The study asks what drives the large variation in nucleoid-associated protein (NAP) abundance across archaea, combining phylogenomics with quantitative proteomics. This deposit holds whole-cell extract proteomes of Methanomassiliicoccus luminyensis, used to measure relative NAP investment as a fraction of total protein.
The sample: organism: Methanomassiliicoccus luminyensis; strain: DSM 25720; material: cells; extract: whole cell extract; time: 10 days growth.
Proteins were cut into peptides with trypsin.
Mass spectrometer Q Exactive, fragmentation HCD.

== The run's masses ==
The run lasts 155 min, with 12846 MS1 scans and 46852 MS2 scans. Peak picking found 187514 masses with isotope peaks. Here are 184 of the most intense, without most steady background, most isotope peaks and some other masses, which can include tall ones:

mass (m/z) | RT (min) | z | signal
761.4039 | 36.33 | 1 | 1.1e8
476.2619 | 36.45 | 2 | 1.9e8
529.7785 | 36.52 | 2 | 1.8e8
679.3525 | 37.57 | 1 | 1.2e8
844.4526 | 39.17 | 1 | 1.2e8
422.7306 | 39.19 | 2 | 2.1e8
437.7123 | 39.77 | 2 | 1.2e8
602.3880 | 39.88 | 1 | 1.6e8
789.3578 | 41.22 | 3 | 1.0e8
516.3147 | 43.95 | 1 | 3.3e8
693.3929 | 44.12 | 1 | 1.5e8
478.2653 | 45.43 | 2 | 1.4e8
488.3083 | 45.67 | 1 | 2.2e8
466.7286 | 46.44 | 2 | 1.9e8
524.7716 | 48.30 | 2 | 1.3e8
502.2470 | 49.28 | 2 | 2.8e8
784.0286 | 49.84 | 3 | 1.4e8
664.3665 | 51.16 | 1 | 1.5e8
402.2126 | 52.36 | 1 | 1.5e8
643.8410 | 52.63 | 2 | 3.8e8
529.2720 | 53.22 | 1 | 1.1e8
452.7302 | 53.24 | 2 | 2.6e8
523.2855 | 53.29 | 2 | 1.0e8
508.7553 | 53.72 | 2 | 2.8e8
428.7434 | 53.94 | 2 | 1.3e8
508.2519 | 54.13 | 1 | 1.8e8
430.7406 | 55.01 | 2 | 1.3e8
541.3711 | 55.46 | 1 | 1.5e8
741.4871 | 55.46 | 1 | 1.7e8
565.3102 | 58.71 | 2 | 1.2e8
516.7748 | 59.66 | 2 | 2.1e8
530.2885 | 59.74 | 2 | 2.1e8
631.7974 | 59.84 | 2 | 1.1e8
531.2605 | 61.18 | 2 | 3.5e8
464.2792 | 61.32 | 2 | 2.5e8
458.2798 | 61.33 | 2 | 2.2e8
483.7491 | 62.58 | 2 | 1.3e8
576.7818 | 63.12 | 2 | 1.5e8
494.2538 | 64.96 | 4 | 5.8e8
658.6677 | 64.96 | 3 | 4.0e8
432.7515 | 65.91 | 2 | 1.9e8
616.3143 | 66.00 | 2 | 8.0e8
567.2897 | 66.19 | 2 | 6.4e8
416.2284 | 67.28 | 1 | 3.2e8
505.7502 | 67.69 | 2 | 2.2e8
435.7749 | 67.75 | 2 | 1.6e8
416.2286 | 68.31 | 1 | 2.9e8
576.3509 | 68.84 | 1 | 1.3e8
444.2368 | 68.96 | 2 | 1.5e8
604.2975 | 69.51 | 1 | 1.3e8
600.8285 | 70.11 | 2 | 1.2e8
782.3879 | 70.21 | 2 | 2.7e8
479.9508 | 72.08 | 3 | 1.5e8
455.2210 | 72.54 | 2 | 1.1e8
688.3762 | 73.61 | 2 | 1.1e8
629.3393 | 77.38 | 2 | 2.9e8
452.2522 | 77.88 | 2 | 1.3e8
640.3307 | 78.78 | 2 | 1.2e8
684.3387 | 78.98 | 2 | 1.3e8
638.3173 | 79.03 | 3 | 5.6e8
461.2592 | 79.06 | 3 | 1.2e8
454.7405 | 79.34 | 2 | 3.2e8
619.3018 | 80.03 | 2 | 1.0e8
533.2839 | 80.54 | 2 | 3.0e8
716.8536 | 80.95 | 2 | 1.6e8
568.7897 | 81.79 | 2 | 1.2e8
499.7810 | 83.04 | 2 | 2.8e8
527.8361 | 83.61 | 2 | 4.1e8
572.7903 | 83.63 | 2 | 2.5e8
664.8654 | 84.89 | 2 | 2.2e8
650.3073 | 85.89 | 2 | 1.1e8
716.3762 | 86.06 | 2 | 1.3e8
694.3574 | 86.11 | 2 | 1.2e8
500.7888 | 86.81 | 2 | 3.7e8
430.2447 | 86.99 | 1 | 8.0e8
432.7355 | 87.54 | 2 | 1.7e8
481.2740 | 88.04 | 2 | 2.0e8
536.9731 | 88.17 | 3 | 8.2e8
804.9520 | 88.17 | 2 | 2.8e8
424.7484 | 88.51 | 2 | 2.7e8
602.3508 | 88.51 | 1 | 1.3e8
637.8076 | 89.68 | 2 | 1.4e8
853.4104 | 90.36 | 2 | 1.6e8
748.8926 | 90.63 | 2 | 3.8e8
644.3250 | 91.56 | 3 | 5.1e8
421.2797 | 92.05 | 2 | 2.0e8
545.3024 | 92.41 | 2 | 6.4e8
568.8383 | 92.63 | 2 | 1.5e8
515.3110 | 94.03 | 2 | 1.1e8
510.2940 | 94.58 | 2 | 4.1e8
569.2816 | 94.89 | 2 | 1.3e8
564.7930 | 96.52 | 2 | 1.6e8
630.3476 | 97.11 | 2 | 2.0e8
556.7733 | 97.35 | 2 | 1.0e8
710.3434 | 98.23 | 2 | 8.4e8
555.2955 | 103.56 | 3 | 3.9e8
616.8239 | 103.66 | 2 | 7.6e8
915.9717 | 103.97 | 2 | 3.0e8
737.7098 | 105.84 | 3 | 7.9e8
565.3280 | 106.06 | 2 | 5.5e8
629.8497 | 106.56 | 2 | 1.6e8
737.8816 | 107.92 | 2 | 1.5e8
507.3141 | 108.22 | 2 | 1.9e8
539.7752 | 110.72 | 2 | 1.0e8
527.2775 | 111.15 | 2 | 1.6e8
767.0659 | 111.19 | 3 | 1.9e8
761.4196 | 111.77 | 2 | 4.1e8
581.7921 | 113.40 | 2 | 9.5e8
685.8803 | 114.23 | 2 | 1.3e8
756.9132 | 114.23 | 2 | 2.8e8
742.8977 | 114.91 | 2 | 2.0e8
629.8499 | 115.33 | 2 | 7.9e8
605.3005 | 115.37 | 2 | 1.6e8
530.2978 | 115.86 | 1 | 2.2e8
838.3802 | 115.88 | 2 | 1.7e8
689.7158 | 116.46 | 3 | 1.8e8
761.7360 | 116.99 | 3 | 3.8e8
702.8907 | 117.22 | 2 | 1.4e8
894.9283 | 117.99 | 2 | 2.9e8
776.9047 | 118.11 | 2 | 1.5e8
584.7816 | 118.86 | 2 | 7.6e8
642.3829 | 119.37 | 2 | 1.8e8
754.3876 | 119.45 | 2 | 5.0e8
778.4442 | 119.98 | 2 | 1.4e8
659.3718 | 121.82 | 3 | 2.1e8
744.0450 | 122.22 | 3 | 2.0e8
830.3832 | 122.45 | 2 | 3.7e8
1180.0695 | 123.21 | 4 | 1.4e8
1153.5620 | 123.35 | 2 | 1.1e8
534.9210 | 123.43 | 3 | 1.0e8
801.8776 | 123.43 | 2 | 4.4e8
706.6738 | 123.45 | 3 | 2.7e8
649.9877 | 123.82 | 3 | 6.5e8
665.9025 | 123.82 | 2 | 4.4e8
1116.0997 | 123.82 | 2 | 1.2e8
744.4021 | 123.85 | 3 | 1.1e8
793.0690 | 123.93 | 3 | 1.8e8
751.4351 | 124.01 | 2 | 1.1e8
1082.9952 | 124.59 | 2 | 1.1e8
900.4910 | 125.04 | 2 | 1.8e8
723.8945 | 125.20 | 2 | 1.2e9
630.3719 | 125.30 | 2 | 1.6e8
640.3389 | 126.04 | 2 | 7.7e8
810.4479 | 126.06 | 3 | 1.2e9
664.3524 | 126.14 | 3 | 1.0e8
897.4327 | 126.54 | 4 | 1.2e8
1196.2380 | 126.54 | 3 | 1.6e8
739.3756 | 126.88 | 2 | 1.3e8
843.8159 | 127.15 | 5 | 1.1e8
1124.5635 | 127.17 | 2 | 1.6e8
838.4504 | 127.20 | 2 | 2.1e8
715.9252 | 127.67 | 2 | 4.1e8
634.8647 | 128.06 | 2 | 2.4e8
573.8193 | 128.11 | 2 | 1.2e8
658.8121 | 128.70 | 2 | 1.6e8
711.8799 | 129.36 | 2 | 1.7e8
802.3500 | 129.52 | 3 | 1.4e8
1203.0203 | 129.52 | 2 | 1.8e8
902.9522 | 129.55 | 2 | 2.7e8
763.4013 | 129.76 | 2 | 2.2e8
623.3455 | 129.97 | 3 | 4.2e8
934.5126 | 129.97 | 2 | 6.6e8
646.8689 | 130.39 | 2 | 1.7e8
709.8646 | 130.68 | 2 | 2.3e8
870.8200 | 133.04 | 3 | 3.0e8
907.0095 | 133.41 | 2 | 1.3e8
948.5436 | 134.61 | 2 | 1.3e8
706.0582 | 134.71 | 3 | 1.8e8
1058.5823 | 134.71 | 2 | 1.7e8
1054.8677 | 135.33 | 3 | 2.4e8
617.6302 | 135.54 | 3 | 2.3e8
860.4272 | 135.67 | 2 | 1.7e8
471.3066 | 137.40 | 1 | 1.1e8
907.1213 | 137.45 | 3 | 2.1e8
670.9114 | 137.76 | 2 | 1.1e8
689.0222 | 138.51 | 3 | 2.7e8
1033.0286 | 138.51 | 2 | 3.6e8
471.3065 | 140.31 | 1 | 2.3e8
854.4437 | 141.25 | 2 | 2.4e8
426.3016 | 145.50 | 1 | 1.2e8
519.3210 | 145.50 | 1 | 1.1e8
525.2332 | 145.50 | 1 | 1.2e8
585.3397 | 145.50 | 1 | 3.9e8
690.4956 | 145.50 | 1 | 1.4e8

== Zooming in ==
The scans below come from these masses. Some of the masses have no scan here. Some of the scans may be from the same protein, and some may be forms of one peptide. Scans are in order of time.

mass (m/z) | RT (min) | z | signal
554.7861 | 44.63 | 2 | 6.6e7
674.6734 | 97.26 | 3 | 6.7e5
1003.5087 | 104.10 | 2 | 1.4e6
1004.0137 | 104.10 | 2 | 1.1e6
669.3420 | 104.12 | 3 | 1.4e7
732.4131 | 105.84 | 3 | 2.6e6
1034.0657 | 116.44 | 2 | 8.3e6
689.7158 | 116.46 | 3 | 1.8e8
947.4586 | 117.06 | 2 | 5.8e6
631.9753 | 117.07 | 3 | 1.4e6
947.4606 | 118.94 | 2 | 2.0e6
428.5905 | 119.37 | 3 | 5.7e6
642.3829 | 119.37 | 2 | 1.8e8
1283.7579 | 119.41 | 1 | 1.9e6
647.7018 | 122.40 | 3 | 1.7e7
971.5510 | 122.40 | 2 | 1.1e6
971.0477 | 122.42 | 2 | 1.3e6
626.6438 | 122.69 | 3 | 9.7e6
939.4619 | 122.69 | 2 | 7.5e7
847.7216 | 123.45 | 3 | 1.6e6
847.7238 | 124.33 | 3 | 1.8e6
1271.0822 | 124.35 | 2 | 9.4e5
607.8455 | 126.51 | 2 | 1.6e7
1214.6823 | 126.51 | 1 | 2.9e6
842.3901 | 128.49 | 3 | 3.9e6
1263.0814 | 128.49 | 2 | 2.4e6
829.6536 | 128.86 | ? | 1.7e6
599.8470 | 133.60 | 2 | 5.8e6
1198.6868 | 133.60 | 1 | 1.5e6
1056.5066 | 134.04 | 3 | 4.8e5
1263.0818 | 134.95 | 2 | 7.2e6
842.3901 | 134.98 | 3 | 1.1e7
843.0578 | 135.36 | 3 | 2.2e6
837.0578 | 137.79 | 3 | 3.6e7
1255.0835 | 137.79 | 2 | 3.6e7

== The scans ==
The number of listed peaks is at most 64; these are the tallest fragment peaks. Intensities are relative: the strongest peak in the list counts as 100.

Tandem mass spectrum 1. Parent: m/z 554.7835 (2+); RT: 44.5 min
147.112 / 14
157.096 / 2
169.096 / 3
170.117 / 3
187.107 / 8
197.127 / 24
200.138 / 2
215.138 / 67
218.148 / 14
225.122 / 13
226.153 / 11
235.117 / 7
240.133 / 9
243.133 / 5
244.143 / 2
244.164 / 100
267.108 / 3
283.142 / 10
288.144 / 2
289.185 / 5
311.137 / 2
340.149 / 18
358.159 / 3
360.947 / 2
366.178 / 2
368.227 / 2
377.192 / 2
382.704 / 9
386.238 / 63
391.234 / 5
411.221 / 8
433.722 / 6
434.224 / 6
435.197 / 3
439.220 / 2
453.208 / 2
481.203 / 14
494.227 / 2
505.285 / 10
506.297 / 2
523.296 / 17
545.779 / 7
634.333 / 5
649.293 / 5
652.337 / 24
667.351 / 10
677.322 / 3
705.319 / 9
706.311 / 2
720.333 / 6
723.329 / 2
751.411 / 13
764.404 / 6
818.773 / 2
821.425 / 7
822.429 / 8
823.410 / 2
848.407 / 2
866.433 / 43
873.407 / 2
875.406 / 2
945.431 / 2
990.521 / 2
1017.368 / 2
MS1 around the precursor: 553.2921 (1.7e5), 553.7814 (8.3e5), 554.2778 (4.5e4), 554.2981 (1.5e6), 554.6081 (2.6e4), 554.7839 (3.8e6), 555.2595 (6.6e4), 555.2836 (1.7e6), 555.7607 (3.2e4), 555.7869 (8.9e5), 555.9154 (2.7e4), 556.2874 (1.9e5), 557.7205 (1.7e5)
Peak annotations: -
Candidates, best first: not identified

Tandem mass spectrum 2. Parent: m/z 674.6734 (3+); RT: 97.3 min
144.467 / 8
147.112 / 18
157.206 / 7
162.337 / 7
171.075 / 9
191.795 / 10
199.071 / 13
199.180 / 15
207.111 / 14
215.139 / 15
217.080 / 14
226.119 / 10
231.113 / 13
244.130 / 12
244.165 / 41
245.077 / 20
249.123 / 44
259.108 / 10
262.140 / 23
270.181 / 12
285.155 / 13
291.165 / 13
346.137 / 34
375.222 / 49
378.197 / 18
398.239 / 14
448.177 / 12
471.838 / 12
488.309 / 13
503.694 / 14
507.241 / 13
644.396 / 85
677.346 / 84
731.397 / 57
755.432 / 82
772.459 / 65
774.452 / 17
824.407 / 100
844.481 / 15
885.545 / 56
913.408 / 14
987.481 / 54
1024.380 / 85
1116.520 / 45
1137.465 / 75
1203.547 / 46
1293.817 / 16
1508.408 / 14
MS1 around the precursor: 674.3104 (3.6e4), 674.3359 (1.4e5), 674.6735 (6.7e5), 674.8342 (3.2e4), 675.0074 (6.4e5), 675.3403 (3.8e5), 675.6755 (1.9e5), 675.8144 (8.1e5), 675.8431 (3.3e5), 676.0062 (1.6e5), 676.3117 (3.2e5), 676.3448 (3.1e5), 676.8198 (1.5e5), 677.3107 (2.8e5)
Peak annotations:
  147.112 y1
  207.111 b5-H2O++
  244.130 y2-H2O
  262.140 y2
  270.181 internal GVI
  285.155 internal QGV
  375.222 y3
  398.239 internal IQGV
  448.177 b9++
  488.309 y4
  503.694 b10-H2O++
  644.396 y6
  755.432 y7-NH3
  772.459 y7
  824.407 b16++
  885.545 y8
  1024.380 b10
  1137.465 b11
Candidates, best first:
1. KTGGSM[+15.9949]DDSELIQGVIIDK 99%
Source protein: Thermosome subunit (MMINT_18090, R9TCA0, Methanomassiliicoccus intestinalis)

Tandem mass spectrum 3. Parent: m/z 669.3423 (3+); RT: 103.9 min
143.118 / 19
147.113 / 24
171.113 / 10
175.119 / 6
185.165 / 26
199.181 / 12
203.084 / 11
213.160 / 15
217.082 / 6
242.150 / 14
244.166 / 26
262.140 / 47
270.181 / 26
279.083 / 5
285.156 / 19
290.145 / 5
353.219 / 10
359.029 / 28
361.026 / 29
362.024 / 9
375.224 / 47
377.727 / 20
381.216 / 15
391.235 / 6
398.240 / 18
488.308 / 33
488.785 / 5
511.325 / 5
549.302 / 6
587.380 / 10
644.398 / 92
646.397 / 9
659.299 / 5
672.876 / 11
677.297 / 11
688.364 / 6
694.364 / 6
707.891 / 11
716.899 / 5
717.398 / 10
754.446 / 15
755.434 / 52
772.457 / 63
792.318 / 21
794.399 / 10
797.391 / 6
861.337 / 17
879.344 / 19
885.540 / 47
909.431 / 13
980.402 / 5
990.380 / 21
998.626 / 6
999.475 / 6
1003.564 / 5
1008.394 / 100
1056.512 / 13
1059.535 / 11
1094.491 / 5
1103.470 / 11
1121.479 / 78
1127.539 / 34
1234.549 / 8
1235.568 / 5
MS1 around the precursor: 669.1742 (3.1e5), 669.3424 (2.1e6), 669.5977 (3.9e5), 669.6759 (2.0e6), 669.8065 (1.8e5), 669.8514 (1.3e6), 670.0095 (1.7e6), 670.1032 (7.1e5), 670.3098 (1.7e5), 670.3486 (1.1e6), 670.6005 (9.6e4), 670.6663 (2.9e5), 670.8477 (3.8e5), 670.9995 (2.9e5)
Compared with scan 2, the neutral mass is about 15.99 Da lighter. The peaks in common include that scan's y1, y2, y3, y4, y6, y7 and y8. Moved by the same mass: that scan's b10 to 1008.394, b11 to 1121.479.
Peak annotations:
  147.113 y1
  185.165 internal VI-CO
  213.160 internal VI
  217.082 internal SE
  242.150 internal IQ
  262.140 y2
  270.181 internal GVI
  285.156 internal QGV
  375.224 y3
  377.727 y7-H2O++
  398.240 internal IQGV
  488.308 y4
  587.380 y5
  644.398 y6
  677.297 b7
  754.446 y7-H2O
  755.434 y7-NH3
  772.457 y7
  792.318 b8
  861.337 b9-H2O
  879.344 b9
  885.540 y8
  980.402 a10
  990.380 b10-H2O
  998.626 y9
  1008.394 b10
  1103.470 b11-H2O
  1121.479 b11
Candidates, best first:
1. KTGGSMDDSELIQGVIIDK 99%
Source protein: Thermosome subunit (MMINT_18090, R9TCA0, Methanomassiliicoccus intestinalis)

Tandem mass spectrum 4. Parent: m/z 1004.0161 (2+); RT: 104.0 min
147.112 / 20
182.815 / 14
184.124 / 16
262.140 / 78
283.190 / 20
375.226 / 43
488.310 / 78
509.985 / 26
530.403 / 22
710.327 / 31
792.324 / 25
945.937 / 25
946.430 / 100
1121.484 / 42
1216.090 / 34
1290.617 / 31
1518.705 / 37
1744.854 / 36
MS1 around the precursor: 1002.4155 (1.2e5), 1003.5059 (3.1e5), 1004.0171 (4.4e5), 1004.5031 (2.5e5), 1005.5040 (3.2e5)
Peak annotations:
  147.112 y1
  262.140 y2
  375.226 y3
  488.310 y4
  710.327 b14++
  792.324 b8
  1121.484 b11
  1518.705 b15
Candidates, best first:
1. KTGGSMDDSELIQGVIIDK with an M+1 precursor 90%
Source protein: Thermosome subunit (MMINT_18090, R9TCA0, Methanomassiliicoccus intestinalis)

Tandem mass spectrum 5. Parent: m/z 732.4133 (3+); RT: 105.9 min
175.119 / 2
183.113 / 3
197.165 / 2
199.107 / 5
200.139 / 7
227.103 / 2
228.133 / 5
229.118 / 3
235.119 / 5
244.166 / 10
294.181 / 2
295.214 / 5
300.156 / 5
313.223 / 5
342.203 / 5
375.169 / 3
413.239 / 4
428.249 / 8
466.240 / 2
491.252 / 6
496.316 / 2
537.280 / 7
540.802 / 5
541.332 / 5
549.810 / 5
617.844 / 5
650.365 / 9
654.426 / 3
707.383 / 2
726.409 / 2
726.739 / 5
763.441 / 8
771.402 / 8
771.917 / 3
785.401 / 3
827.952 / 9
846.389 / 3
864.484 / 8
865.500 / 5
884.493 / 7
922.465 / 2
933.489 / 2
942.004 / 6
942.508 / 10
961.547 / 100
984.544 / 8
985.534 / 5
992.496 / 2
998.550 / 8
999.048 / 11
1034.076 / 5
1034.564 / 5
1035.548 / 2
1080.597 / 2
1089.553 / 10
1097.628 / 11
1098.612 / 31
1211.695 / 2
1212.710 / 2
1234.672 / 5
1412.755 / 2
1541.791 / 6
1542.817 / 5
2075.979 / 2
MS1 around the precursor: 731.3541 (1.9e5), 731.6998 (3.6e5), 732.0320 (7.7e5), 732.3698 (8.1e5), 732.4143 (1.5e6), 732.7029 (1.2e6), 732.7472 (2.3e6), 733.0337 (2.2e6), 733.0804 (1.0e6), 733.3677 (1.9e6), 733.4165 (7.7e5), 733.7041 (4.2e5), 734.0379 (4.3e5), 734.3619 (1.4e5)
Peak annotations: -
Candidates, best first: unassigned

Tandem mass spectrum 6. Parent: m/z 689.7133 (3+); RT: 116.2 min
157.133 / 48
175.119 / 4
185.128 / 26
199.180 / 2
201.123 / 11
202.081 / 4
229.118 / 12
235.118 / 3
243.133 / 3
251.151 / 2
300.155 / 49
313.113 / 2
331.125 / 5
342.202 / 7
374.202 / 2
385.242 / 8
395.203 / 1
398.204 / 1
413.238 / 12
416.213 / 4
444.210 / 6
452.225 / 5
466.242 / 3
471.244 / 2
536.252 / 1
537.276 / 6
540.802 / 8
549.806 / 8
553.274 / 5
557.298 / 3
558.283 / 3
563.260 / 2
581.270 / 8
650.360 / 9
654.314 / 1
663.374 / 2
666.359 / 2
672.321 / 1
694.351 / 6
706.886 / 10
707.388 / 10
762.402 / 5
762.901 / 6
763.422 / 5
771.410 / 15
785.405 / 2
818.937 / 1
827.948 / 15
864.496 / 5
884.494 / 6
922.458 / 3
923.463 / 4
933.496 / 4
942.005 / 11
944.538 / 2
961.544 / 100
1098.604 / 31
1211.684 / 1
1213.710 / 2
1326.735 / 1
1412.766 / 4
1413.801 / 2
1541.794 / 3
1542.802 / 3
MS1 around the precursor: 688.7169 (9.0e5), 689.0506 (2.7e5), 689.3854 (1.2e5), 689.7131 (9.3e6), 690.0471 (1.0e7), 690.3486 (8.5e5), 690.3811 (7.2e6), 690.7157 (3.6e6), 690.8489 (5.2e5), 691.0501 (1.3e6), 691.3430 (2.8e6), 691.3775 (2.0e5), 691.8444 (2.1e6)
Peak annotations: -
Candidates, best first: no reliable match

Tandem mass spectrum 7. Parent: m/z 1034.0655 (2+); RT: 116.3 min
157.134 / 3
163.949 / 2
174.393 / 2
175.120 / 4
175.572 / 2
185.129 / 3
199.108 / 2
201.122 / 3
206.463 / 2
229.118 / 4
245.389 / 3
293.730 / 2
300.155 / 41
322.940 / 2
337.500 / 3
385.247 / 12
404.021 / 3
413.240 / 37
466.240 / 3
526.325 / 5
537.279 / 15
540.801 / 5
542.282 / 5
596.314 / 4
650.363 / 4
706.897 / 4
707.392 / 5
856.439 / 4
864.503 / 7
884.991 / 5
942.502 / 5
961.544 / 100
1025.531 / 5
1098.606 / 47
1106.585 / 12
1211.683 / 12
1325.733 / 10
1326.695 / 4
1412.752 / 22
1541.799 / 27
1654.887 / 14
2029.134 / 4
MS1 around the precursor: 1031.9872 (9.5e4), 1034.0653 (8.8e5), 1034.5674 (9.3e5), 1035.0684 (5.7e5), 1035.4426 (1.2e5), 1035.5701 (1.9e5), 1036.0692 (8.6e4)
Peak annotations: -
Candidates, best first: not identified

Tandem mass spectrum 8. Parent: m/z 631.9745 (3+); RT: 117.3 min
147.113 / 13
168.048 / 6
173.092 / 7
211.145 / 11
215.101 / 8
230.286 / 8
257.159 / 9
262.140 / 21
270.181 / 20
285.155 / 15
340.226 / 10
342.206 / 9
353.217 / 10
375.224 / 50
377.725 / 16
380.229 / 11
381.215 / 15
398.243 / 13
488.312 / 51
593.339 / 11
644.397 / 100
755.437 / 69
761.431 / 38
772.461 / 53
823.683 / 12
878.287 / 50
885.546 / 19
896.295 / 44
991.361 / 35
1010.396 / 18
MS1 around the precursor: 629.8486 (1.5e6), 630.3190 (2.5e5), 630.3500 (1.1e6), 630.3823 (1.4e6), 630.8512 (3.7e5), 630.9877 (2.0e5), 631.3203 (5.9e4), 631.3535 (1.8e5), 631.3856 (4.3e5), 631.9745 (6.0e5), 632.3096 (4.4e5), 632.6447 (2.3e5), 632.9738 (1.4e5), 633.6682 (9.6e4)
Relative to scan 2, this peptide measures about 128.10 Da lighter. The peaks in common include that scan's y1, y2, y3, y4, y6, y7 and y8. Shifted by that mass: that scan's b10 to 896.295 (b9 here).
Peak annotations:
  147.113 y1
  262.140 y2
  270.181 internal GVI
  285.155 internal QGV
  342.206 internal IID
  375.224 y3
  377.725 y7-H2O++
  398.243 internal IQGV
  488.312 y4
  644.397 y6
  755.437 y7-NH3
  772.461 y7
  878.287 b9-H2O
  885.546 y8
  896.295 b9
  991.361 b10-H2O
Candidates, best first:
1. TGGSM[+15.9949]DDSELIQGVIIDK 90%
Source protein: Thermosome subunit (MMINT_18090, R9TCA0, Methanomassiliicoccus intestinalis)

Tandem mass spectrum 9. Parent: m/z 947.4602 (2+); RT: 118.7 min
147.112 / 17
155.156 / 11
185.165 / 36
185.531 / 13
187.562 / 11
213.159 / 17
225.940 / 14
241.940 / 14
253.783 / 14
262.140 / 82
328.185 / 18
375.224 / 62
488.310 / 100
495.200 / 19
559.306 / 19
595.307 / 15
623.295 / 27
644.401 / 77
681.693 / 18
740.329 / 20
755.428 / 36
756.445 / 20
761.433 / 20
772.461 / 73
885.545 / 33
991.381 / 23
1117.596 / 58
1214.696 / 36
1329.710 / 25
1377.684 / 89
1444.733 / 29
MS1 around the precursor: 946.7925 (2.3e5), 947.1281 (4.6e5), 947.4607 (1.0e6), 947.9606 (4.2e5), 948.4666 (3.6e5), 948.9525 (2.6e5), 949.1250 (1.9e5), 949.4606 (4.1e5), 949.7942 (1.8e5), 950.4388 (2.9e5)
The same neutral mass as scan 8, at another charge. The peaks in common include that scan's y1, y2, y3, y4, y6, y7 and y8.
Peak annotations:
  147.112 y1
  185.165 internal VI-CO
  213.159 internal VI
  262.140 y2
  375.224 y3
  488.310 y4
  644.401 y6
  755.428 y7-NH3
  772.461 y7
  885.545 y8
  991.381 b10-H2O
  1214.696 y11
  1329.710 y12
  1444.733 y13
Candidates, best first:
1. TGGSM[+15.9949]DDSELIQGVIIDK 99%
Source protein: Thermosome subunit (MMINT_18090, R9TCA0, Methanomassiliicoccus intestinalis)

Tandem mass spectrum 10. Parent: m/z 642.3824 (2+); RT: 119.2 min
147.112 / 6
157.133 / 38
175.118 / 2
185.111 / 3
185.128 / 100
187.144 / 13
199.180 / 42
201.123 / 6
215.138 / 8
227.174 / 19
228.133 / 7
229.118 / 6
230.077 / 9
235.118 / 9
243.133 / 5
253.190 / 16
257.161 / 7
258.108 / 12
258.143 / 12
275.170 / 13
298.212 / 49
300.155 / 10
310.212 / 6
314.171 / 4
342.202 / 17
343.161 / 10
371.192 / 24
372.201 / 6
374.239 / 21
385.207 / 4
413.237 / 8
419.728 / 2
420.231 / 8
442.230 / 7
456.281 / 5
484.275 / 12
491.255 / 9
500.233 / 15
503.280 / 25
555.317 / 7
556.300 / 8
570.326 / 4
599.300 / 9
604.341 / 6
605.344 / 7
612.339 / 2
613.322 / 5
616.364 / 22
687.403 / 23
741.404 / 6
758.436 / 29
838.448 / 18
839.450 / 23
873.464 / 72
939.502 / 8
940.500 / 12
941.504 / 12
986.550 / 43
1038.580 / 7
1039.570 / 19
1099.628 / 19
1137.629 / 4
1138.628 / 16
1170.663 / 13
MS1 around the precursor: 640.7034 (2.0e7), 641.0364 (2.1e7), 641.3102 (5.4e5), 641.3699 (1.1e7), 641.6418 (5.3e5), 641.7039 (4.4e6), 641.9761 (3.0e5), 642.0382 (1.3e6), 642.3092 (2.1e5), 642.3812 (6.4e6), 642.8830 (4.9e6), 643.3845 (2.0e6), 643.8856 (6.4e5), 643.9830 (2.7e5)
Peak annotations:
  147.112 y1
  157.133 a2
  185.128 b2
  199.180 internal LL-CO
  201.123 internal LD-CO
  215.138 internal IE-CO
  227.174 internal LL
  228.133 internal VQ
  229.118 internal LD
  243.133 internal IE
  257.161 y2-H2O
  258.108 internal DAA
  258.143 y2-NH3
  275.170 y2
  298.212 b3
  300.155 internal LDA
  314.171 internal AIE
  342.202 internal LLD
  371.192 internal LDAA
  374.239 y3
  385.207 internal AAIE
  413.237 internal ALLD
  503.280 y4
  616.364 y5
  687.403 y6
  741.404 y7-NH3
  758.436 y7
  873.464 y8
  986.550 y9
  1099.628 y10
  1170.663 y11
Candidates, best first:
1. IALLDAAIEVQK 99%
Source protein: Thermosome subunit (MMINT_18090, R9TCA0, Methanomassiliicoccus intestinalis)

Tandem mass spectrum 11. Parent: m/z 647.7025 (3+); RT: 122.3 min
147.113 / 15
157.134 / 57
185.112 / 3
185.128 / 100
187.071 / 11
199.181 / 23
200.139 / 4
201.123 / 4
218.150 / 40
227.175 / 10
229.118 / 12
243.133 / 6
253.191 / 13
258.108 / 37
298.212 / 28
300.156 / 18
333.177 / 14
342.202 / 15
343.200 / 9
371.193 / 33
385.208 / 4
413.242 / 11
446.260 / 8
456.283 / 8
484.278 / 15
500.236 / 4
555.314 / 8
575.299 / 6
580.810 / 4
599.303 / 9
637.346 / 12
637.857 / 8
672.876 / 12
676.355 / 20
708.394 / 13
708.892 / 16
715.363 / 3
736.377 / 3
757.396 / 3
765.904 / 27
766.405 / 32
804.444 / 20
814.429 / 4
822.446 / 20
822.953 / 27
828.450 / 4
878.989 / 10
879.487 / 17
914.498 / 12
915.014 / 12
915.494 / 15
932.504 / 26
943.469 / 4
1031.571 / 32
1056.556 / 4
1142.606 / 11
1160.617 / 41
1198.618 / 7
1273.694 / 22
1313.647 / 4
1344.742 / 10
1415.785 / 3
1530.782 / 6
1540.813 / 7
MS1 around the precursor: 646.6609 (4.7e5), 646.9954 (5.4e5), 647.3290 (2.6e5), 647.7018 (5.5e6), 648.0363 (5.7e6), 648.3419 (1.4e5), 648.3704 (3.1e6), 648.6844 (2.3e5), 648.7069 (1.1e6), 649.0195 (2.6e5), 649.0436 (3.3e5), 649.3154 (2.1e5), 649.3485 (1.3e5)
Relative to scan 10, this peptide measures about 657.34 Da heavier. The peaks in common include that scan's b2, b3 and y1. Moved by the same mass: scan 10's y2 to 932.504 (y8 here), y3 to 1031.571 (y9 here), y4 to 1160.617 (y10 here), y5 to 1273.694 (y11 here), y6 to 1344.742 (y12 here).
Peak annotations:
  147.113 y1
  157.134 a2
  185.128 b2
  187.071 internal DA
  199.181 internal LL-CO
  200.139 y2-H2O
  201.123 y2-NH3
  218.150 y2
  227.175 internal LL
  229.118 internal LD
  243.133 internal IE
  258.108 internal DAA
  298.212 b3
  300.156 internal LDA
  333.177 y3
  342.202 internal LLD
  371.193 internal LDAA
  385.208 internal AAIE
  413.242 internal ALLD
  446.260 y4
  575.299 y5
  580.810 y10++
  637.346 y11++
  672.876 y12++
  676.355 y6
  708.394 y13++
  708.892 y13++ 13C
  757.396 y14-NH3++
  765.904 y14++
  766.405 y14++ 13C
  804.444 y7
  822.446 y15++
  822.953 y15++ 13C
  878.989 y16++
  879.487 y16++ 13C
  914.498 y17++
  932.504 y8
  1031.571 y9
  1142.606 y10-H2O
  1160.617 y10
  1273.694 y11
  1344.742 y12
  1415.785 y13
  1530.782 y14
Candidates, best first:
1. IALLDAAIEVQKTEIDAK 99%
Source protein: Thermosome subunit (MMINT_18090, R9TCA0, Methanomassiliicoccus intestinalis)

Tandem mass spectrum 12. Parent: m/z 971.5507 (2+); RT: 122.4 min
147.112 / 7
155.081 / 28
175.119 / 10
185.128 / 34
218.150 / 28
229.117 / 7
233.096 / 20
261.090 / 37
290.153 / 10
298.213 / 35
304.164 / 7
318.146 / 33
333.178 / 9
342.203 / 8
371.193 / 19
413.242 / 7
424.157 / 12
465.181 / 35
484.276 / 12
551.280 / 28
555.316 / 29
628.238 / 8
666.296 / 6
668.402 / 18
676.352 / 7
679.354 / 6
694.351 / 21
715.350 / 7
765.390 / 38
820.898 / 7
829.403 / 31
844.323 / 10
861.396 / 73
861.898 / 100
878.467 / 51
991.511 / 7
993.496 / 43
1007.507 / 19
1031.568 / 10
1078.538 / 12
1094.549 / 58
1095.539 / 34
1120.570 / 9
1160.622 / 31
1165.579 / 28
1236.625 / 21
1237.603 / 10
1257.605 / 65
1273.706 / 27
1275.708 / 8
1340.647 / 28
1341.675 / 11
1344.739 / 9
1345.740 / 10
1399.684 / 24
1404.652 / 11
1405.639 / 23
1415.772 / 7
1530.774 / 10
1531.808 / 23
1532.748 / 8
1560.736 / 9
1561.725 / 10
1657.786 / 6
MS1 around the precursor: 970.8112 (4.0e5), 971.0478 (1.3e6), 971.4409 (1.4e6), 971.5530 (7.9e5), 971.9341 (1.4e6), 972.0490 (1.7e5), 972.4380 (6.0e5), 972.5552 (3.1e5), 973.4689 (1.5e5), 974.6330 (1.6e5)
Peak annotations:
  147.112 y1
  185.128 b2
  218.150 y2
  298.213 b3
  333.178 y3
  668.402 b7
  676.352 y6
  1031.568 y9
  1160.622 y10
  1273.706 y11
  1344.739 y12
  1345.740 y12 13C
  1415.772 y13
  1530.774 y14
Candidates, best first:
1. IALLDAAIEVQKTEIDAK with an M+1 precursor 99%
Source protein: Thermosome subunit (MMINT_18090, R9TCA0, Methanomassiliicoccus intestinalis)

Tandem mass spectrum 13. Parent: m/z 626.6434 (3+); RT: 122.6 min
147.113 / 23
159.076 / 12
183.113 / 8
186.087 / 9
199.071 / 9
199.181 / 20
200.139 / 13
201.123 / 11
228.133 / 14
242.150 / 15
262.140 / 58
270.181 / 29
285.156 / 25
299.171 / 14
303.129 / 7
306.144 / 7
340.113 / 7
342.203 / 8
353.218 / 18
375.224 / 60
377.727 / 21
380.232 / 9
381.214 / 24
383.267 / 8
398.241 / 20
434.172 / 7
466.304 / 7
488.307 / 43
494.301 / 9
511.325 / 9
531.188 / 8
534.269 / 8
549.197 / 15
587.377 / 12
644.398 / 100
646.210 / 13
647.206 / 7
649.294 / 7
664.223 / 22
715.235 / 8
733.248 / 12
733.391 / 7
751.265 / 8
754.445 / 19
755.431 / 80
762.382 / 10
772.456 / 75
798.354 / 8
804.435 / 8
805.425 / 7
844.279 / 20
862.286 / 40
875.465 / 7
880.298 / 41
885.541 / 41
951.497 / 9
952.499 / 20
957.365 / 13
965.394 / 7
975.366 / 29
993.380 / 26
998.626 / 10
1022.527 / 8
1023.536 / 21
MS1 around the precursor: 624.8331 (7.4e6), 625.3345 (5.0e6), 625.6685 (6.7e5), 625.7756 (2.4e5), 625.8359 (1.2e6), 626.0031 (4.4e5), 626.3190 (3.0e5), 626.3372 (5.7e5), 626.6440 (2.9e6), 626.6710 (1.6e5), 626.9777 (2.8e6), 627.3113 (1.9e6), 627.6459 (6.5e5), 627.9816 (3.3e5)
Relative to scan 8, the neutral mass is about 15.99 Da lighter. Shared peaks include that scan's y1, y2, y3, y4, y6, y7 and y8. Moved by the same mass: scan 8's b9 to 880.298.
Peak annotations:
  147.113 y1
  159.076 b2
  186.087 internal QG
  242.150 internal IQ
  262.140 y2
  270.181 internal GVI
  285.156 internal QGV
  299.171 internal IQG
  303.129 b4
  342.203 internal IID
  375.224 y3
  377.727 y7-H2O++
  383.267 internal GVII
  398.241 internal IQGV
  434.172 b5
  488.307 y4
  531.188 b6-H2O
  549.197 b6
  587.377 y5
  644.398 y6
  646.210 b7-H2O
  664.223 b7
  733.248 b8-H2O
  754.445 y7-H2O
  755.431 y7-NH3
  772.456 y7
  862.286 b9-H2O
  880.298 b9
  885.541 y8
  975.366 b10-H2O
  993.380 b10
  998.626 y9
Candidates, best first:
1. TGGSMDDSELIQGVIIDK 99%
Source protein: Thermosome subunit (MMINT_18090, R9TCA0, Methanomassiliicoccus intestinalis)

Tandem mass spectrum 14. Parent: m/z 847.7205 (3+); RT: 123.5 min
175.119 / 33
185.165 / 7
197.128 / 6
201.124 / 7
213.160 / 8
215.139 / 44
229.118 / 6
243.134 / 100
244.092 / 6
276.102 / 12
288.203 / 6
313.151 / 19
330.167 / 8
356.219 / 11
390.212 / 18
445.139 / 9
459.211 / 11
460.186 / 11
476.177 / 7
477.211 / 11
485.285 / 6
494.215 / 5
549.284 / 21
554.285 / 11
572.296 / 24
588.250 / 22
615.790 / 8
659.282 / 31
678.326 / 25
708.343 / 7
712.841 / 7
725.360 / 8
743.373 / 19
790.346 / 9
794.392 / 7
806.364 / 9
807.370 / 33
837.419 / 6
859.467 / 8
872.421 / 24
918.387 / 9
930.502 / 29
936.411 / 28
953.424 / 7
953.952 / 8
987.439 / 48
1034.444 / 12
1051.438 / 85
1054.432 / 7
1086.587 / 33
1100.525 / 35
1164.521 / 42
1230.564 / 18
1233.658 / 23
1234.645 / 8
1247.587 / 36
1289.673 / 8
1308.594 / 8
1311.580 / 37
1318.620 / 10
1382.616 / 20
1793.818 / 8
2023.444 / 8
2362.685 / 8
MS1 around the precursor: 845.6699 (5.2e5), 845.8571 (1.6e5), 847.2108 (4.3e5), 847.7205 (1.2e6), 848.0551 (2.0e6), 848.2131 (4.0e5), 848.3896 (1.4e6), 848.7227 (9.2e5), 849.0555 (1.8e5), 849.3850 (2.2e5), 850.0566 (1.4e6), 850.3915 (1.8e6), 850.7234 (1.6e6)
Peak annotations:
  175.119 y1
  201.124 internal LD-CO
  215.139 a2
  229.118 internal LD
  243.134 b2
  244.092 internal EN
  276.102 internal QM[+15.9949]
  288.203 y2
  313.151 internal PSQ
  330.167 internal ITD
  356.219 b3
  459.211 internal EITD
  460.186 internal PSQM[+15.9949]
  485.285 y4-CH4SO
  549.284 y4
  554.285 b5-H2O
  572.296 b5
  588.250 internal PSQM[+15.9949]Q
  659.282 internal PSQM[+15.9949]QA
  678.326 y5
  743.373 y6-CH4SO
  790.346 y6-NH3
  807.370 y6
  936.411 y7
  987.439 y8-CH4SO
  1034.444 y17-NH3++
  1051.438 y8
  1100.525 y9-CH4SO
  1164.521 y9
  1230.564 b11
  1247.587 y10-CH4SO
  1311.580 y10
  1382.616 y11
Candidates, best first:
1. IEITDPSQM[+15.9949]QAFLDEEENM[+15.9949]LR 99%
Source protein: Thermosome subunit (MMINT_18090, R9TCA0, Methanomassiliicoccus intestinalis)

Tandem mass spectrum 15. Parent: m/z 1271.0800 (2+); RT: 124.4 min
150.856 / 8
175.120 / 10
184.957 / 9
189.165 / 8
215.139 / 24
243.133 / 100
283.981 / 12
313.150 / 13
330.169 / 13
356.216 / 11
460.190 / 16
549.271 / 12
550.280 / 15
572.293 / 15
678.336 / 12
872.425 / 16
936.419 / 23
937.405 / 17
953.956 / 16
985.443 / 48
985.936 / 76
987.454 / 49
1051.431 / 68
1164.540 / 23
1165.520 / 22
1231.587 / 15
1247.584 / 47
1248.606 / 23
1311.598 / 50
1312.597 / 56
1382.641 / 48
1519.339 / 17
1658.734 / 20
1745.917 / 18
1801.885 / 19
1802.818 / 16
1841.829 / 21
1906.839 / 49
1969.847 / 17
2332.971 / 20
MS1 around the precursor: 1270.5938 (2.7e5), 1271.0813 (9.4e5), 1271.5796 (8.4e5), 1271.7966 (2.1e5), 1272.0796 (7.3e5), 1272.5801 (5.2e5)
The same neutral mass as scan 14, in a different charge state. The peaks in common include scan 14's y1, y4, y5, y7, y8, y9, y10 and y11.
Peak annotations:
  175.120 y1
  215.139 a2
  243.133 b2
  313.150 internal PSQ
  330.169 internal ITD
  356.216 b3
  460.190 internal PSQM[+15.9949]
  549.271 y4
  572.293 b5
  678.336 y5
  936.419 y7
  985.443 y16++
  985.936 y16++ 13C
  1051.431 y8
  1164.540 y9
  1311.598 y10
  1312.597 y10 13C
  1382.641 y11
  1969.847 y16
Candidates, best first:
1. IEITDPSQM[+15.9949]QAFLDEEENM[+15.9949]LR 99%
Source protein: Thermosome subunit (MMINT_18090, R9TCA0, Methanomassiliicoccus intestinalis)

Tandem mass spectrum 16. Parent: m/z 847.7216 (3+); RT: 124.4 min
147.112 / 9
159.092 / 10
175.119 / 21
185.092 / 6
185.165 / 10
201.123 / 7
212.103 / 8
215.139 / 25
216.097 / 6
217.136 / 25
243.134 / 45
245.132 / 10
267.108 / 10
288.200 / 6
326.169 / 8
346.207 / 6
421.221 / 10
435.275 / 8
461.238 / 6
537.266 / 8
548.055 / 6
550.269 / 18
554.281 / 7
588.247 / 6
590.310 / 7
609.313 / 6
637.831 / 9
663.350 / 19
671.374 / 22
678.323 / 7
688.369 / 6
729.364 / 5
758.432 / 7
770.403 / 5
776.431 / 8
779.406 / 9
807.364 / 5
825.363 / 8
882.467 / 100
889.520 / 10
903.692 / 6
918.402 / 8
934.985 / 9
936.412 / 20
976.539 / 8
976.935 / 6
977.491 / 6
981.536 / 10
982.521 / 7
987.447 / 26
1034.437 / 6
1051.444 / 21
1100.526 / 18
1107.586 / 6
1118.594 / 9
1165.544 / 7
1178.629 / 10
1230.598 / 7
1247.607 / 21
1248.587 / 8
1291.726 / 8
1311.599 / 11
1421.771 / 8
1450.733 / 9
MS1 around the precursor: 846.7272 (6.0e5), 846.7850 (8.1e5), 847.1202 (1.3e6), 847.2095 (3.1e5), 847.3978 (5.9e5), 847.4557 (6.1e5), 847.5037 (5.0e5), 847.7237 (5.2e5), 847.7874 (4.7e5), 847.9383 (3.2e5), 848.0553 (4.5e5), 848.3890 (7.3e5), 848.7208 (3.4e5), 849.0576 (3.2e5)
The same neutral mass as scan 15, at another charge and at about the same time. Shared peaks include scan 15's b2, y1, y5, y7, y8 and y10.
Peak annotations:
  175.119 y1
  215.139 a2
  243.134 b2
  288.200 y2
  554.281 b5-H2O
  588.247 internal PSQM[+15.9949]Q
  678.323 y5
  807.364 y6
  918.402 y7-H2O
  936.412 y7
  976.935 y16-NH3++
  1034.437 y17-NH3++
  1051.444 y8
  1100.526 y9-CH4SO
  1311.599 y10
Candidates, best first:
1. IEITDPSQM[+15.9949]QAFLDEEENM[+15.9949]LR 90%
Source protein: Thermosome subunit (MMINT_18090, R9TCA0, Methanomassiliicoccus intestinalis)

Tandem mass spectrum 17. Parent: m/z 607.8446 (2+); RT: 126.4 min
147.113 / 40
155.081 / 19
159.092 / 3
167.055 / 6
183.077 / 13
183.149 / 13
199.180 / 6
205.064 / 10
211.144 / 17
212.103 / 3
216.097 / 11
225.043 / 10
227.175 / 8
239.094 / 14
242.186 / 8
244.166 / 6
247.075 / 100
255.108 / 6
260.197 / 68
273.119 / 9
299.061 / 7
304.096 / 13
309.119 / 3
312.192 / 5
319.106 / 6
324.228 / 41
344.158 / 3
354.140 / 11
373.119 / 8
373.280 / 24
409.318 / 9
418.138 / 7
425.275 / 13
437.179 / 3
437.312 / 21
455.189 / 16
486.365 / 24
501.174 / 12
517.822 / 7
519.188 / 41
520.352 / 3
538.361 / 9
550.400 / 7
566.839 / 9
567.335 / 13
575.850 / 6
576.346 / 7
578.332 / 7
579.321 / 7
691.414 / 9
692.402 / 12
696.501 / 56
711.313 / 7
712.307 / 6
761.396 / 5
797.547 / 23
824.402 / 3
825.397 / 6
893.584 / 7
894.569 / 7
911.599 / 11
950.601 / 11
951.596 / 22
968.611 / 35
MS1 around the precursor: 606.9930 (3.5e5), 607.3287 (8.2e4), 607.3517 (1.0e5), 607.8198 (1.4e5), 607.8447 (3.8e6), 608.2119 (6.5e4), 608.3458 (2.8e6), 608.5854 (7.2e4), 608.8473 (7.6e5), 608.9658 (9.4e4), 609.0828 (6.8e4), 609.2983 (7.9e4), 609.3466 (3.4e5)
Peak annotations:
  147.113 y1
  183.077 b2-CH4SO
  183.149 internal PI-CO
  199.180 internal IL-CO
  205.064 internal M[+15.9949]G
  211.144 internal PI
  216.097 internal NT
  227.175 internal IL
  242.186 y2-H2O
  247.075 b2
  255.108 internal GNT-H2O
  260.197 y2
  273.119 internal GNT
  304.096 b3
  312.192 internal TPI
  319.106 internal M[+15.9949]GN
  324.228 internal PIL
  354.140 b4-CH4SO
  373.280 y3
  418.138 b4
  425.275 internal TPIL
  437.312 internal PILI
  455.189 b5-CH4SO
  486.365 y4
  501.174 b5-H2O
  519.188 b5
  550.400 internal PILIL
  696.501 y6
  711.313 b7-H2O
  797.547 y7
  824.402 b8-H2O
  893.584 y8-H2O
  894.569 y8-NH3
  911.599 y8
  950.601 y9-H2O
  968.611 y9
Candidates, best first:
1. [+42.0106]-GM[+15.9949]GNTPILILK 99%
Source protein: Thermosome subunit (MMINT_18090, R9TCA0, Methanomassiliicoccus intestinalis)

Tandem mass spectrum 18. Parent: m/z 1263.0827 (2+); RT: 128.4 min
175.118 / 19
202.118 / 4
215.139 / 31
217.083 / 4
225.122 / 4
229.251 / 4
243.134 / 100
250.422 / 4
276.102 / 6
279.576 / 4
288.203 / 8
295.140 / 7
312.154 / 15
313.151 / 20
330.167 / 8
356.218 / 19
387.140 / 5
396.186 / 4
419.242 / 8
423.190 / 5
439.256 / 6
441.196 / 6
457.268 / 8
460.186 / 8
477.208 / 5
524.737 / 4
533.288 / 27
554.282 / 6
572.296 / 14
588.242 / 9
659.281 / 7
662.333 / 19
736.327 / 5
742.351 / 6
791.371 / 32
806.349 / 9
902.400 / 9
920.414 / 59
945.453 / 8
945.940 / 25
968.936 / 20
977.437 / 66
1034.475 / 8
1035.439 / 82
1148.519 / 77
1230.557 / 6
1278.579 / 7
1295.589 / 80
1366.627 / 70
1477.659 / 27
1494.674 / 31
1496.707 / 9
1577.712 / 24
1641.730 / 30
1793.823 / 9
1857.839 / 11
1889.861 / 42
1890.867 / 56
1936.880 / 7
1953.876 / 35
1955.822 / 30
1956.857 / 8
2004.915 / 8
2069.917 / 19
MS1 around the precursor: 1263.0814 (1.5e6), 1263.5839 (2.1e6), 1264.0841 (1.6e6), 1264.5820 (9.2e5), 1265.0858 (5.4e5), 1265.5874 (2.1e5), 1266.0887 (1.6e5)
Relative to scan 14, this peptide measures about 15.99 Da lighter. Recurring here: scan 14's b2, b3, b5, b11, y1 and y2. Shifted by that mass: that scan's y4 to 533.288, y5 to 662.333, y6 to 791.371, y7 to 920.414, y8 to 1035.439.
Peak annotations:
  175.118 y1
  215.139 a2
  217.083 internal TD
  225.122 b2-H2O
  243.134 b2
  276.102 internal QM[+15.9949]
  288.203 y2
  295.140 internal PSQ-H2O
  312.154 internal ITD-H2O
  313.151 internal PSQ
  330.167 internal ITD
  356.218 b3
  419.242 y3
  439.256 b4-H2O
  457.268 b4
  460.186 internal PSQM[+15.9949]
  533.288 y4
  554.282 b5-H2O
  572.296 b5
  588.242 internal PSQM[+15.9949]Q
  659.281 internal PSQM[+15.9949]QA
  662.333 y5
  791.371 y6
  902.400 y7-H2O
  920.414 y7
  968.936 y16-NH3++
  977.437 y16++
  1035.439 y8
  1148.519 y9
  1230.557 b11
  1278.579 y10-NH3
  1295.589 y10
  1366.627 y11
  1477.659 y12-NH3
  1494.674 y12
  1641.730 y13
  1889.861 y16-CH4SO
  1890.867 y16-CH4SO 13C
  1953.876 y16
Candidates, best first:
1. IEITDPSQM[+15.9949]QAFLDEEENMLR 99%
Source protein: Thermosome subunit (MMINT_18090, R9TCA0, Methanomassiliicoccus intestinalis)

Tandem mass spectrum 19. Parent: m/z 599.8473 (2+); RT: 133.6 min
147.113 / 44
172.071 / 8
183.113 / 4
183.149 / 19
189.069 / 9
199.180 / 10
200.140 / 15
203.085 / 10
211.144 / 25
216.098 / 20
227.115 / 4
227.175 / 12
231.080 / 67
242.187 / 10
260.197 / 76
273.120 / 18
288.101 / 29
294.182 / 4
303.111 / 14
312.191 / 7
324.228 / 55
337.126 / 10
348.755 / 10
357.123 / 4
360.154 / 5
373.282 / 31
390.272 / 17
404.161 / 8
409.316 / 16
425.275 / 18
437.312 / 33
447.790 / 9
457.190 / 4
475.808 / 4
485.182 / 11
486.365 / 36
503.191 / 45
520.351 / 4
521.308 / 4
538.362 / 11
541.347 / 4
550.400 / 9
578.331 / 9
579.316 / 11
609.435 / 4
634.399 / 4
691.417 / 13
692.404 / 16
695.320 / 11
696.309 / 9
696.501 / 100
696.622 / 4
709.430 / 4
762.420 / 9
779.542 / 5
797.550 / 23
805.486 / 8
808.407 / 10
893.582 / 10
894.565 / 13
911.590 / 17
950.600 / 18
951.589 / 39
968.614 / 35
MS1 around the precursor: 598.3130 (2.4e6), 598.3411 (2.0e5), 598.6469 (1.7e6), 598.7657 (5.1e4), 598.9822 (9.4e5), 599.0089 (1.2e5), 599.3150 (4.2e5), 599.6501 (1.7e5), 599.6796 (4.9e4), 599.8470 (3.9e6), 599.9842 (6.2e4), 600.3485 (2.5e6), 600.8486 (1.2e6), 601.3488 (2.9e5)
Against scan 17, the neutral mass is about 15.99 Da lighter. Shared peaks include that scan's y1, y2, y3, y4, y6, y7, y8 and y9. Moved by the same mass: scan 17's b2 to 231.080, b3 to 288.101, b5 to 503.191.
Peak annotations:
  147.113 y1
  172.071 internal GN
  183.149 internal PI-CO
  189.069 internal MG
  199.180 internal IL-CO
  203.085 a2
  211.144 internal PI
  216.098 internal NT
  227.175 internal IL
  231.080 b2
  242.187 y2-H2O
  260.197 y2
  273.120 internal GNT
  288.101 b3
  294.182 internal TPI-H2O
  303.111 internal MGN
  312.191 internal TPI
  324.228 internal PIL
  348.755 y6++
  373.282 y3
  390.272 y7-H2O++
  404.161 internal MGNT
  425.275 internal TPIL
  437.312 internal PILI
  447.790 y8-NH3++
  475.808 y9-H2O++
  485.182 b5-H2O
  486.365 y4
  503.191 b5
  550.400 internal PILIL
  695.320 b7-H2O
  696.309 b7-NH3
  696.501 y6
  779.542 y7-H2O
  797.550 y7
  808.407 b8-H2O
  893.582 y8-H2O
  894.565 y8-NH3
  911.590 y8
  950.600 y9-H2O
  951.589 y9-NH3
  968.614 y9
Candidates, best first:
1. [+42.0106]-GMGNTPILILK 99%
Source protein: Thermosome subunit (MMINT_18090, R9TCA0, Methanomassiliicoccus intestinalis)

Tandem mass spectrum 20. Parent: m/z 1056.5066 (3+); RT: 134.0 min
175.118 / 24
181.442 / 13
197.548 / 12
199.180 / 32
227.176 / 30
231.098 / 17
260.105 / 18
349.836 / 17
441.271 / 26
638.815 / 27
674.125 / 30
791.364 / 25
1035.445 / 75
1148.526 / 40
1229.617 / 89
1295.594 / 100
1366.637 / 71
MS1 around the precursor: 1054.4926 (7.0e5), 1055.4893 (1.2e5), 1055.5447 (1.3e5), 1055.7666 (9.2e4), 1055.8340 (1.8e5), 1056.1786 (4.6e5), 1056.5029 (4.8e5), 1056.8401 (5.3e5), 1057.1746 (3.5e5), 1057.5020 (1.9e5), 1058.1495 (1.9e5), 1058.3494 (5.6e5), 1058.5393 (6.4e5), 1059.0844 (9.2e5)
Peak annotations:
  175.118 y1
  231.098 b2
  260.105 internal QM
  791.364 y6
  1035.445 y8
  1148.526 y9
  1229.617 b11
  1295.594 y10
  1366.637 y11
Candidates, best first:
1. TEIDAKIEITDPSQMQAFLDEEENMLR with an M+1 precursor 90%
Source protein: Thermosome subunit (MMINT_18090, R9TCA0, Methanomassiliicoccus intestinalis)

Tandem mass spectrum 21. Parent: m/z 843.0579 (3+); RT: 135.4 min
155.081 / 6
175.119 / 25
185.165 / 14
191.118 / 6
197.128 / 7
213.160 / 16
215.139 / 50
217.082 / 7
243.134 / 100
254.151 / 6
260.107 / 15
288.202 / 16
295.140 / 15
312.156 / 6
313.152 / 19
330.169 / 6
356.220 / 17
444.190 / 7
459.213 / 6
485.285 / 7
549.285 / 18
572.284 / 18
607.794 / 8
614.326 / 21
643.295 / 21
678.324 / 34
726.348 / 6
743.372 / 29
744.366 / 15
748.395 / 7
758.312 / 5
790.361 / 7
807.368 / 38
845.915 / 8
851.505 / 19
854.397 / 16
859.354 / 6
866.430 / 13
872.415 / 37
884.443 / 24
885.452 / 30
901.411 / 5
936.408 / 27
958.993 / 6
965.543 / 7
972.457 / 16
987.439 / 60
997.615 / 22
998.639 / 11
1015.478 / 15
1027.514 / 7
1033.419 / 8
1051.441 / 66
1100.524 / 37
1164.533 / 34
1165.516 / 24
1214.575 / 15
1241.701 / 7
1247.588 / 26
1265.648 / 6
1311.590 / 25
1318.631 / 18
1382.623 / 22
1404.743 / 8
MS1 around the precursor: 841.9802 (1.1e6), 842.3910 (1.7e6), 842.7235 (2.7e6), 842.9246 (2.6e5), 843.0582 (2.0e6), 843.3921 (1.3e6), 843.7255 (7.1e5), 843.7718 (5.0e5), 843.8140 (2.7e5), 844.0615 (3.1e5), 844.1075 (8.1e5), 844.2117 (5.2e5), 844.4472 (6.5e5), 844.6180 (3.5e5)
Peak annotations:
  175.119 y1
  215.139 a2
  217.082 internal TD
  243.134 b2
  260.107 internal QM
  288.202 y2
  295.140 internal PSQ-H2O
  312.156 internal ITD-H2O
  313.152 internal PSQ
  330.169 internal ITD
  356.220 b3
  444.190 internal PSQM
  459.213 internal EITD
  485.285 y4-CH4SO
  549.285 y4
  572.284 b5
  614.326 y5-CH4SO
  678.324 y5
  743.372 y6-CH4SO
  807.368 y6
  866.430 b8-H2O
  872.415 y7-CH4SO
  884.443 b8
  885.452 b8 13C
  936.408 y7
  987.439 y8-CH4SO
  1015.478 b9
  1033.419 y8-H2O
  1051.441 y8
  1100.524 y9-CH4SO
  1164.533 y9
  1214.575 b11
  1247.588 y10-CH4SO
  1311.590 y10
  1318.631 y11-CH4SO
  1382.623 y11
Candidates, best first:
1. IEITDPSQMQAFLDEEENM[+15.9949]LR with an M+2 precursor 99%
Source protein: Thermosome subunit (MMINT_18090, R9TCA0, Methanomassiliicoccus intestinalis)

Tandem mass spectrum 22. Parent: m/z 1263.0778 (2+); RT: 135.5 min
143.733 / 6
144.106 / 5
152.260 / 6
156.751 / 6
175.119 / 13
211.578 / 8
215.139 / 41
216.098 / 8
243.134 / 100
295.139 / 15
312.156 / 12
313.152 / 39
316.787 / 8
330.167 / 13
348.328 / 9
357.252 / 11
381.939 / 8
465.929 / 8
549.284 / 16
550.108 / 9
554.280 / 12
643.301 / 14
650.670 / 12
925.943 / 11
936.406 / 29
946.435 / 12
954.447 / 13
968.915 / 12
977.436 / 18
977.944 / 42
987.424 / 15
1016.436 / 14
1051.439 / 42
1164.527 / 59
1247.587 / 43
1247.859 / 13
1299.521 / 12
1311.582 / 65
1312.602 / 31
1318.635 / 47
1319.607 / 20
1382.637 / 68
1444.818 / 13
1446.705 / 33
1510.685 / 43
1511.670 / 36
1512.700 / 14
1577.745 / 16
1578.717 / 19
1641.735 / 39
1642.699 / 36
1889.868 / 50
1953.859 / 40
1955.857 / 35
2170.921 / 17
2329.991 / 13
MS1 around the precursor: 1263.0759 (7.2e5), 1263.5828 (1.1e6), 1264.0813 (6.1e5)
The same precursor as scan 18, but 7 min later. A modification may sit on another residue here, which would move the fragments between the two sites. Recurring here: scan 18's b2, y1, y13, y16 and y16++.
Peak annotations:
  175.119 y1
  215.139 a2
  216.098 internal SQ
  243.134 b2
  295.139 internal PSQ-H2O
  312.156 internal ITD-H2O
  313.152 internal PSQ
  330.167 internal ITD
  549.284 y4
  554.280 b5-H2O
  936.406 y7
  968.915 y16-NH3++
  977.436 y16++
  1051.439 y8
  1164.527 y9
  1247.587 y10-CH4SO
  1311.582 y10
  1318.635 y11-CH4SO
  1382.637 y11
  1510.685 y12
  1641.735 y13
  1889.868 y16-CH4SO
  1953.859 y16
Candidates, best first:
1. IEITDPSQMQAFLDEEENM[+15.9949]LR 99%
Source protein: Thermosome subunit (MMINT_18090, R9TCA0, Methanomassiliicoccus intestinalis)

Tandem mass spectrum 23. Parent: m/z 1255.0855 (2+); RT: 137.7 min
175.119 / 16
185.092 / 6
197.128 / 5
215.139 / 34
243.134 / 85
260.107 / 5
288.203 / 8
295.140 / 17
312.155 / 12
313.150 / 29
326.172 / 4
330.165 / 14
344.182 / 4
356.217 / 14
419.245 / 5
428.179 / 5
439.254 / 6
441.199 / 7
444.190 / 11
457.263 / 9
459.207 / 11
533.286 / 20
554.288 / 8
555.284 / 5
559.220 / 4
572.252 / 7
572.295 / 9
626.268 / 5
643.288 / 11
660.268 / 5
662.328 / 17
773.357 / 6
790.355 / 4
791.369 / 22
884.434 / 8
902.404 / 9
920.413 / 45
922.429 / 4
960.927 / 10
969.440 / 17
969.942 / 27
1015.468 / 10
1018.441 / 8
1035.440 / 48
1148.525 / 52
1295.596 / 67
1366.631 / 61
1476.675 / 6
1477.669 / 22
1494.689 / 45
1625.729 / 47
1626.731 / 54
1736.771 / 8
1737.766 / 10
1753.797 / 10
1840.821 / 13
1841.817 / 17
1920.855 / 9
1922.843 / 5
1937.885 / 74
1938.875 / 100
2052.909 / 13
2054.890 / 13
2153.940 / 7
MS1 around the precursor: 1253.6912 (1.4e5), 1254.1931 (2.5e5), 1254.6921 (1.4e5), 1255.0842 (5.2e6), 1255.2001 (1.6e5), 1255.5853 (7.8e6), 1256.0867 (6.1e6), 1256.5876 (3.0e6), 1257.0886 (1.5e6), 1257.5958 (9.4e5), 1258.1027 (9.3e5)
Relative to scan 22, this peptide measures about 15.98 Da lighter. The peaks in common include that scan's b2 and y1. Shifted by that mass: scan 22's y4 to 533.286, y7 to 920.413, y8 to 1035.440, y9 to 1148.525, y10 to 1295.596.
Peak annotations:
  175.119 y1
  185.092 internal PS
  215.139 a2
  243.134 b2
  260.107 internal QM
  288.203 y2
  295.140 internal PSQ-H2O
  312.155 internal ITD-H2O
  313.150 internal PSQ
  326.172 internal EIT-H2O
  330.165 internal ITD
  344.182 internal EIT
  356.217 b3
  419.245 y3
  428.179 internal DPSQ
  439.254 b4-H2O
  444.190 internal PSQM
  457.263 b4
  459.207 internal EITD
  533.286 y4
  572.252 internal PSQMQ
  572.295 b5
  643.288 internal PSQMQA
  662.328 y5
  773.357 y6-H2O
  791.369 y6
  884.434 b8
  902.404 y7-H2O
  920.413 y7
  960.927 y16-NH3++
  969.440 y16++
  969.942 y16++ 13C
  1015.468 b9
  1018.441 y17-NH3++
  1035.440 y8
  1148.525 y9
  1295.596 y10
  1366.631 y11
  1476.675 y12-H2O
  1477.669 y12-NH3
  1494.689 y12
  1625.729 y13
  1626.731 y13 13C
  1736.771 y14-NH3
  1737.766 y14-NH3 13C
  1753.797 y14
  1840.821 y15
  1841.817 y15 13C
  1920.855 y16-NH3
  1937.885 y16
  1938.875 y16 13C
  2052.909 y17
  2153.940 y18
Candidates, best first:
1. IEITDPSQMQAFLDEEENMLR 99%
Source protein: Thermosome subunit (MMINT_18090, R9TCA0, Methanomassiliicoccus intestinalis)

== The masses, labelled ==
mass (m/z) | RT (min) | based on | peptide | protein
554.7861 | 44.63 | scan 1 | unknown | -
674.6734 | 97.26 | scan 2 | KTGGSM[+15.9949]DDSELIQGVIIDK | Thermosome subunit (R9TCA0)
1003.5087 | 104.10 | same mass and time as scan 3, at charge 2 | KTGGSMDDSELIQGVIIDK | Thermosome subunit (R9TCA0)
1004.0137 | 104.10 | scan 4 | KTGGSMDDSELIQGVIIDK with an M+1 precursor | Thermosome subunit (R9TCA0)
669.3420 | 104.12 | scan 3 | KTGGSMDDSELIQGVIIDK | Thermosome subunit (R9TCA0)
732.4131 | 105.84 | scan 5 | unknown | -
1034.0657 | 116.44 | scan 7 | unknown | -
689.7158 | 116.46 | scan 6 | unknown | -
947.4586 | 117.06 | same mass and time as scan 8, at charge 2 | TGGSM[+15.9949]DDSELIQGVIIDK | Thermosome subunit (R9TCA0)
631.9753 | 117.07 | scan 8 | TGGSM[+15.9949]DDSELIQGVIIDK | Thermosome subunit (R9TCA0)
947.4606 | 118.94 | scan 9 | TGGSM[+15.9949]DDSELIQGVIIDK | Thermosome subunit (R9TCA0)
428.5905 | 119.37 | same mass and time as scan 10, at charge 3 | IALLDAAIEVQK | Thermosome subunit (R9TCA0)
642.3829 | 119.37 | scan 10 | IALLDAAIEVQK | Thermosome subunit (R9TCA0)
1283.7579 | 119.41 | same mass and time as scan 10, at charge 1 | IALLDAAIEVQK | Thermosome subunit (R9TCA0)
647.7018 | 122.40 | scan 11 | IALLDAAIEVQKTEIDAK | Thermosome subunit (R9TCA0)
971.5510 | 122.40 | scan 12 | IALLDAAIEVQKTEIDAK with an M+1 precursor | Thermosome subunit (R9TCA0)
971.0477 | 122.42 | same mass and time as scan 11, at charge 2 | IALLDAAIEVQKTEIDAK | Thermosome subunit (R9TCA0)
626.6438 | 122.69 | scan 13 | TGGSMDDSELIQGVIIDK | Thermosome subunit (R9TCA0)
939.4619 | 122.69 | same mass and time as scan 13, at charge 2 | TGGSMDDSELIQGVIIDK | Thermosome subunit (R9TCA0)
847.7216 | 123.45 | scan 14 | IEITDPSQM[+15.9949]QAFLDEEENM[+15.9949]LR | Thermosome subunit (R9TCA0)
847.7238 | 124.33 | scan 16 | IEITDPSQM[+15.9949]QAFLDEEENM[+15.9949]LR | Thermosome subunit (R9TCA0)
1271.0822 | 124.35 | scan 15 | IEITDPSQM[+15.9949]QAFLDEEENM[+15.9949]LR | Thermosome subunit (R9TCA0)
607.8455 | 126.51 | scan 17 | [+42.0106]-GM[+15.9949]GNTPILILK | Thermosome subunit (R9TCA0)
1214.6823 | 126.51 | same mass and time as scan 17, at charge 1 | [+42.0106]-GM[+15.9949]GNTPILILK | Thermosome subunit (R9TCA0)
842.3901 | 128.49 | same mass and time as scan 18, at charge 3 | IEITDPSQM[+15.9949]QAFLDEEENMLR | Thermosome subunit (R9TCA0)
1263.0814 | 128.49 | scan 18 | IEITDPSQM[+15.9949]QAFLDEEENMLR | Thermosome subunit (R9TCA0)
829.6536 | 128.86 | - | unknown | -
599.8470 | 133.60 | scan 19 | [+42.0106]-GMGNTPILILK | Thermosome subunit (R9TCA0)
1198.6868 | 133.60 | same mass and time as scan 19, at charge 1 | [+42.0106]-GMGNTPILILK | Thermosome subunit (R9TCA0)
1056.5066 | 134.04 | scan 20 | TEIDAKIEITDPSQMQAFLDEEENMLR with an M+1 precursor | Thermosome subunit (R9TCA0)
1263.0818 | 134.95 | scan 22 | IEITDPSQMQAFLDEEENM[+15.9949]LR | Thermosome subunit (R9TCA0)
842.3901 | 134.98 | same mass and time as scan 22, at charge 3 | IEITDPSQMQAFLDEEENM[+15.9949]LR | Thermosome subunit (R9TCA0)
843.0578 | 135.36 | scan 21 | IEITDPSQMQAFLDEEENM[+15.9949]LR with an M+2 precursor | Thermosome subunit (R9TCA0)
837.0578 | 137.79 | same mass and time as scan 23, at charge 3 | IEITDPSQMQAFLDEEENMLR | Thermosome subunit (R9TCA0)
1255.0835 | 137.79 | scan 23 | IEITDPSQMQAFLDEEENMLR | Thermosome subunit (R9TCA0)

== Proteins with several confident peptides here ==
- Scans 2, 3, 4, 8, 9, 10, 11, 12, 13, 14, 15, 16, 17, 18, 19, 20, 21, 22 and 23: 7 peptides of Thermosome subunit (MMINT_18090, R9TCA0, Methanomassiliicoccus intestinalis). These scans cover residues 2-12, 204-222 and 238-276 of its 545 residues.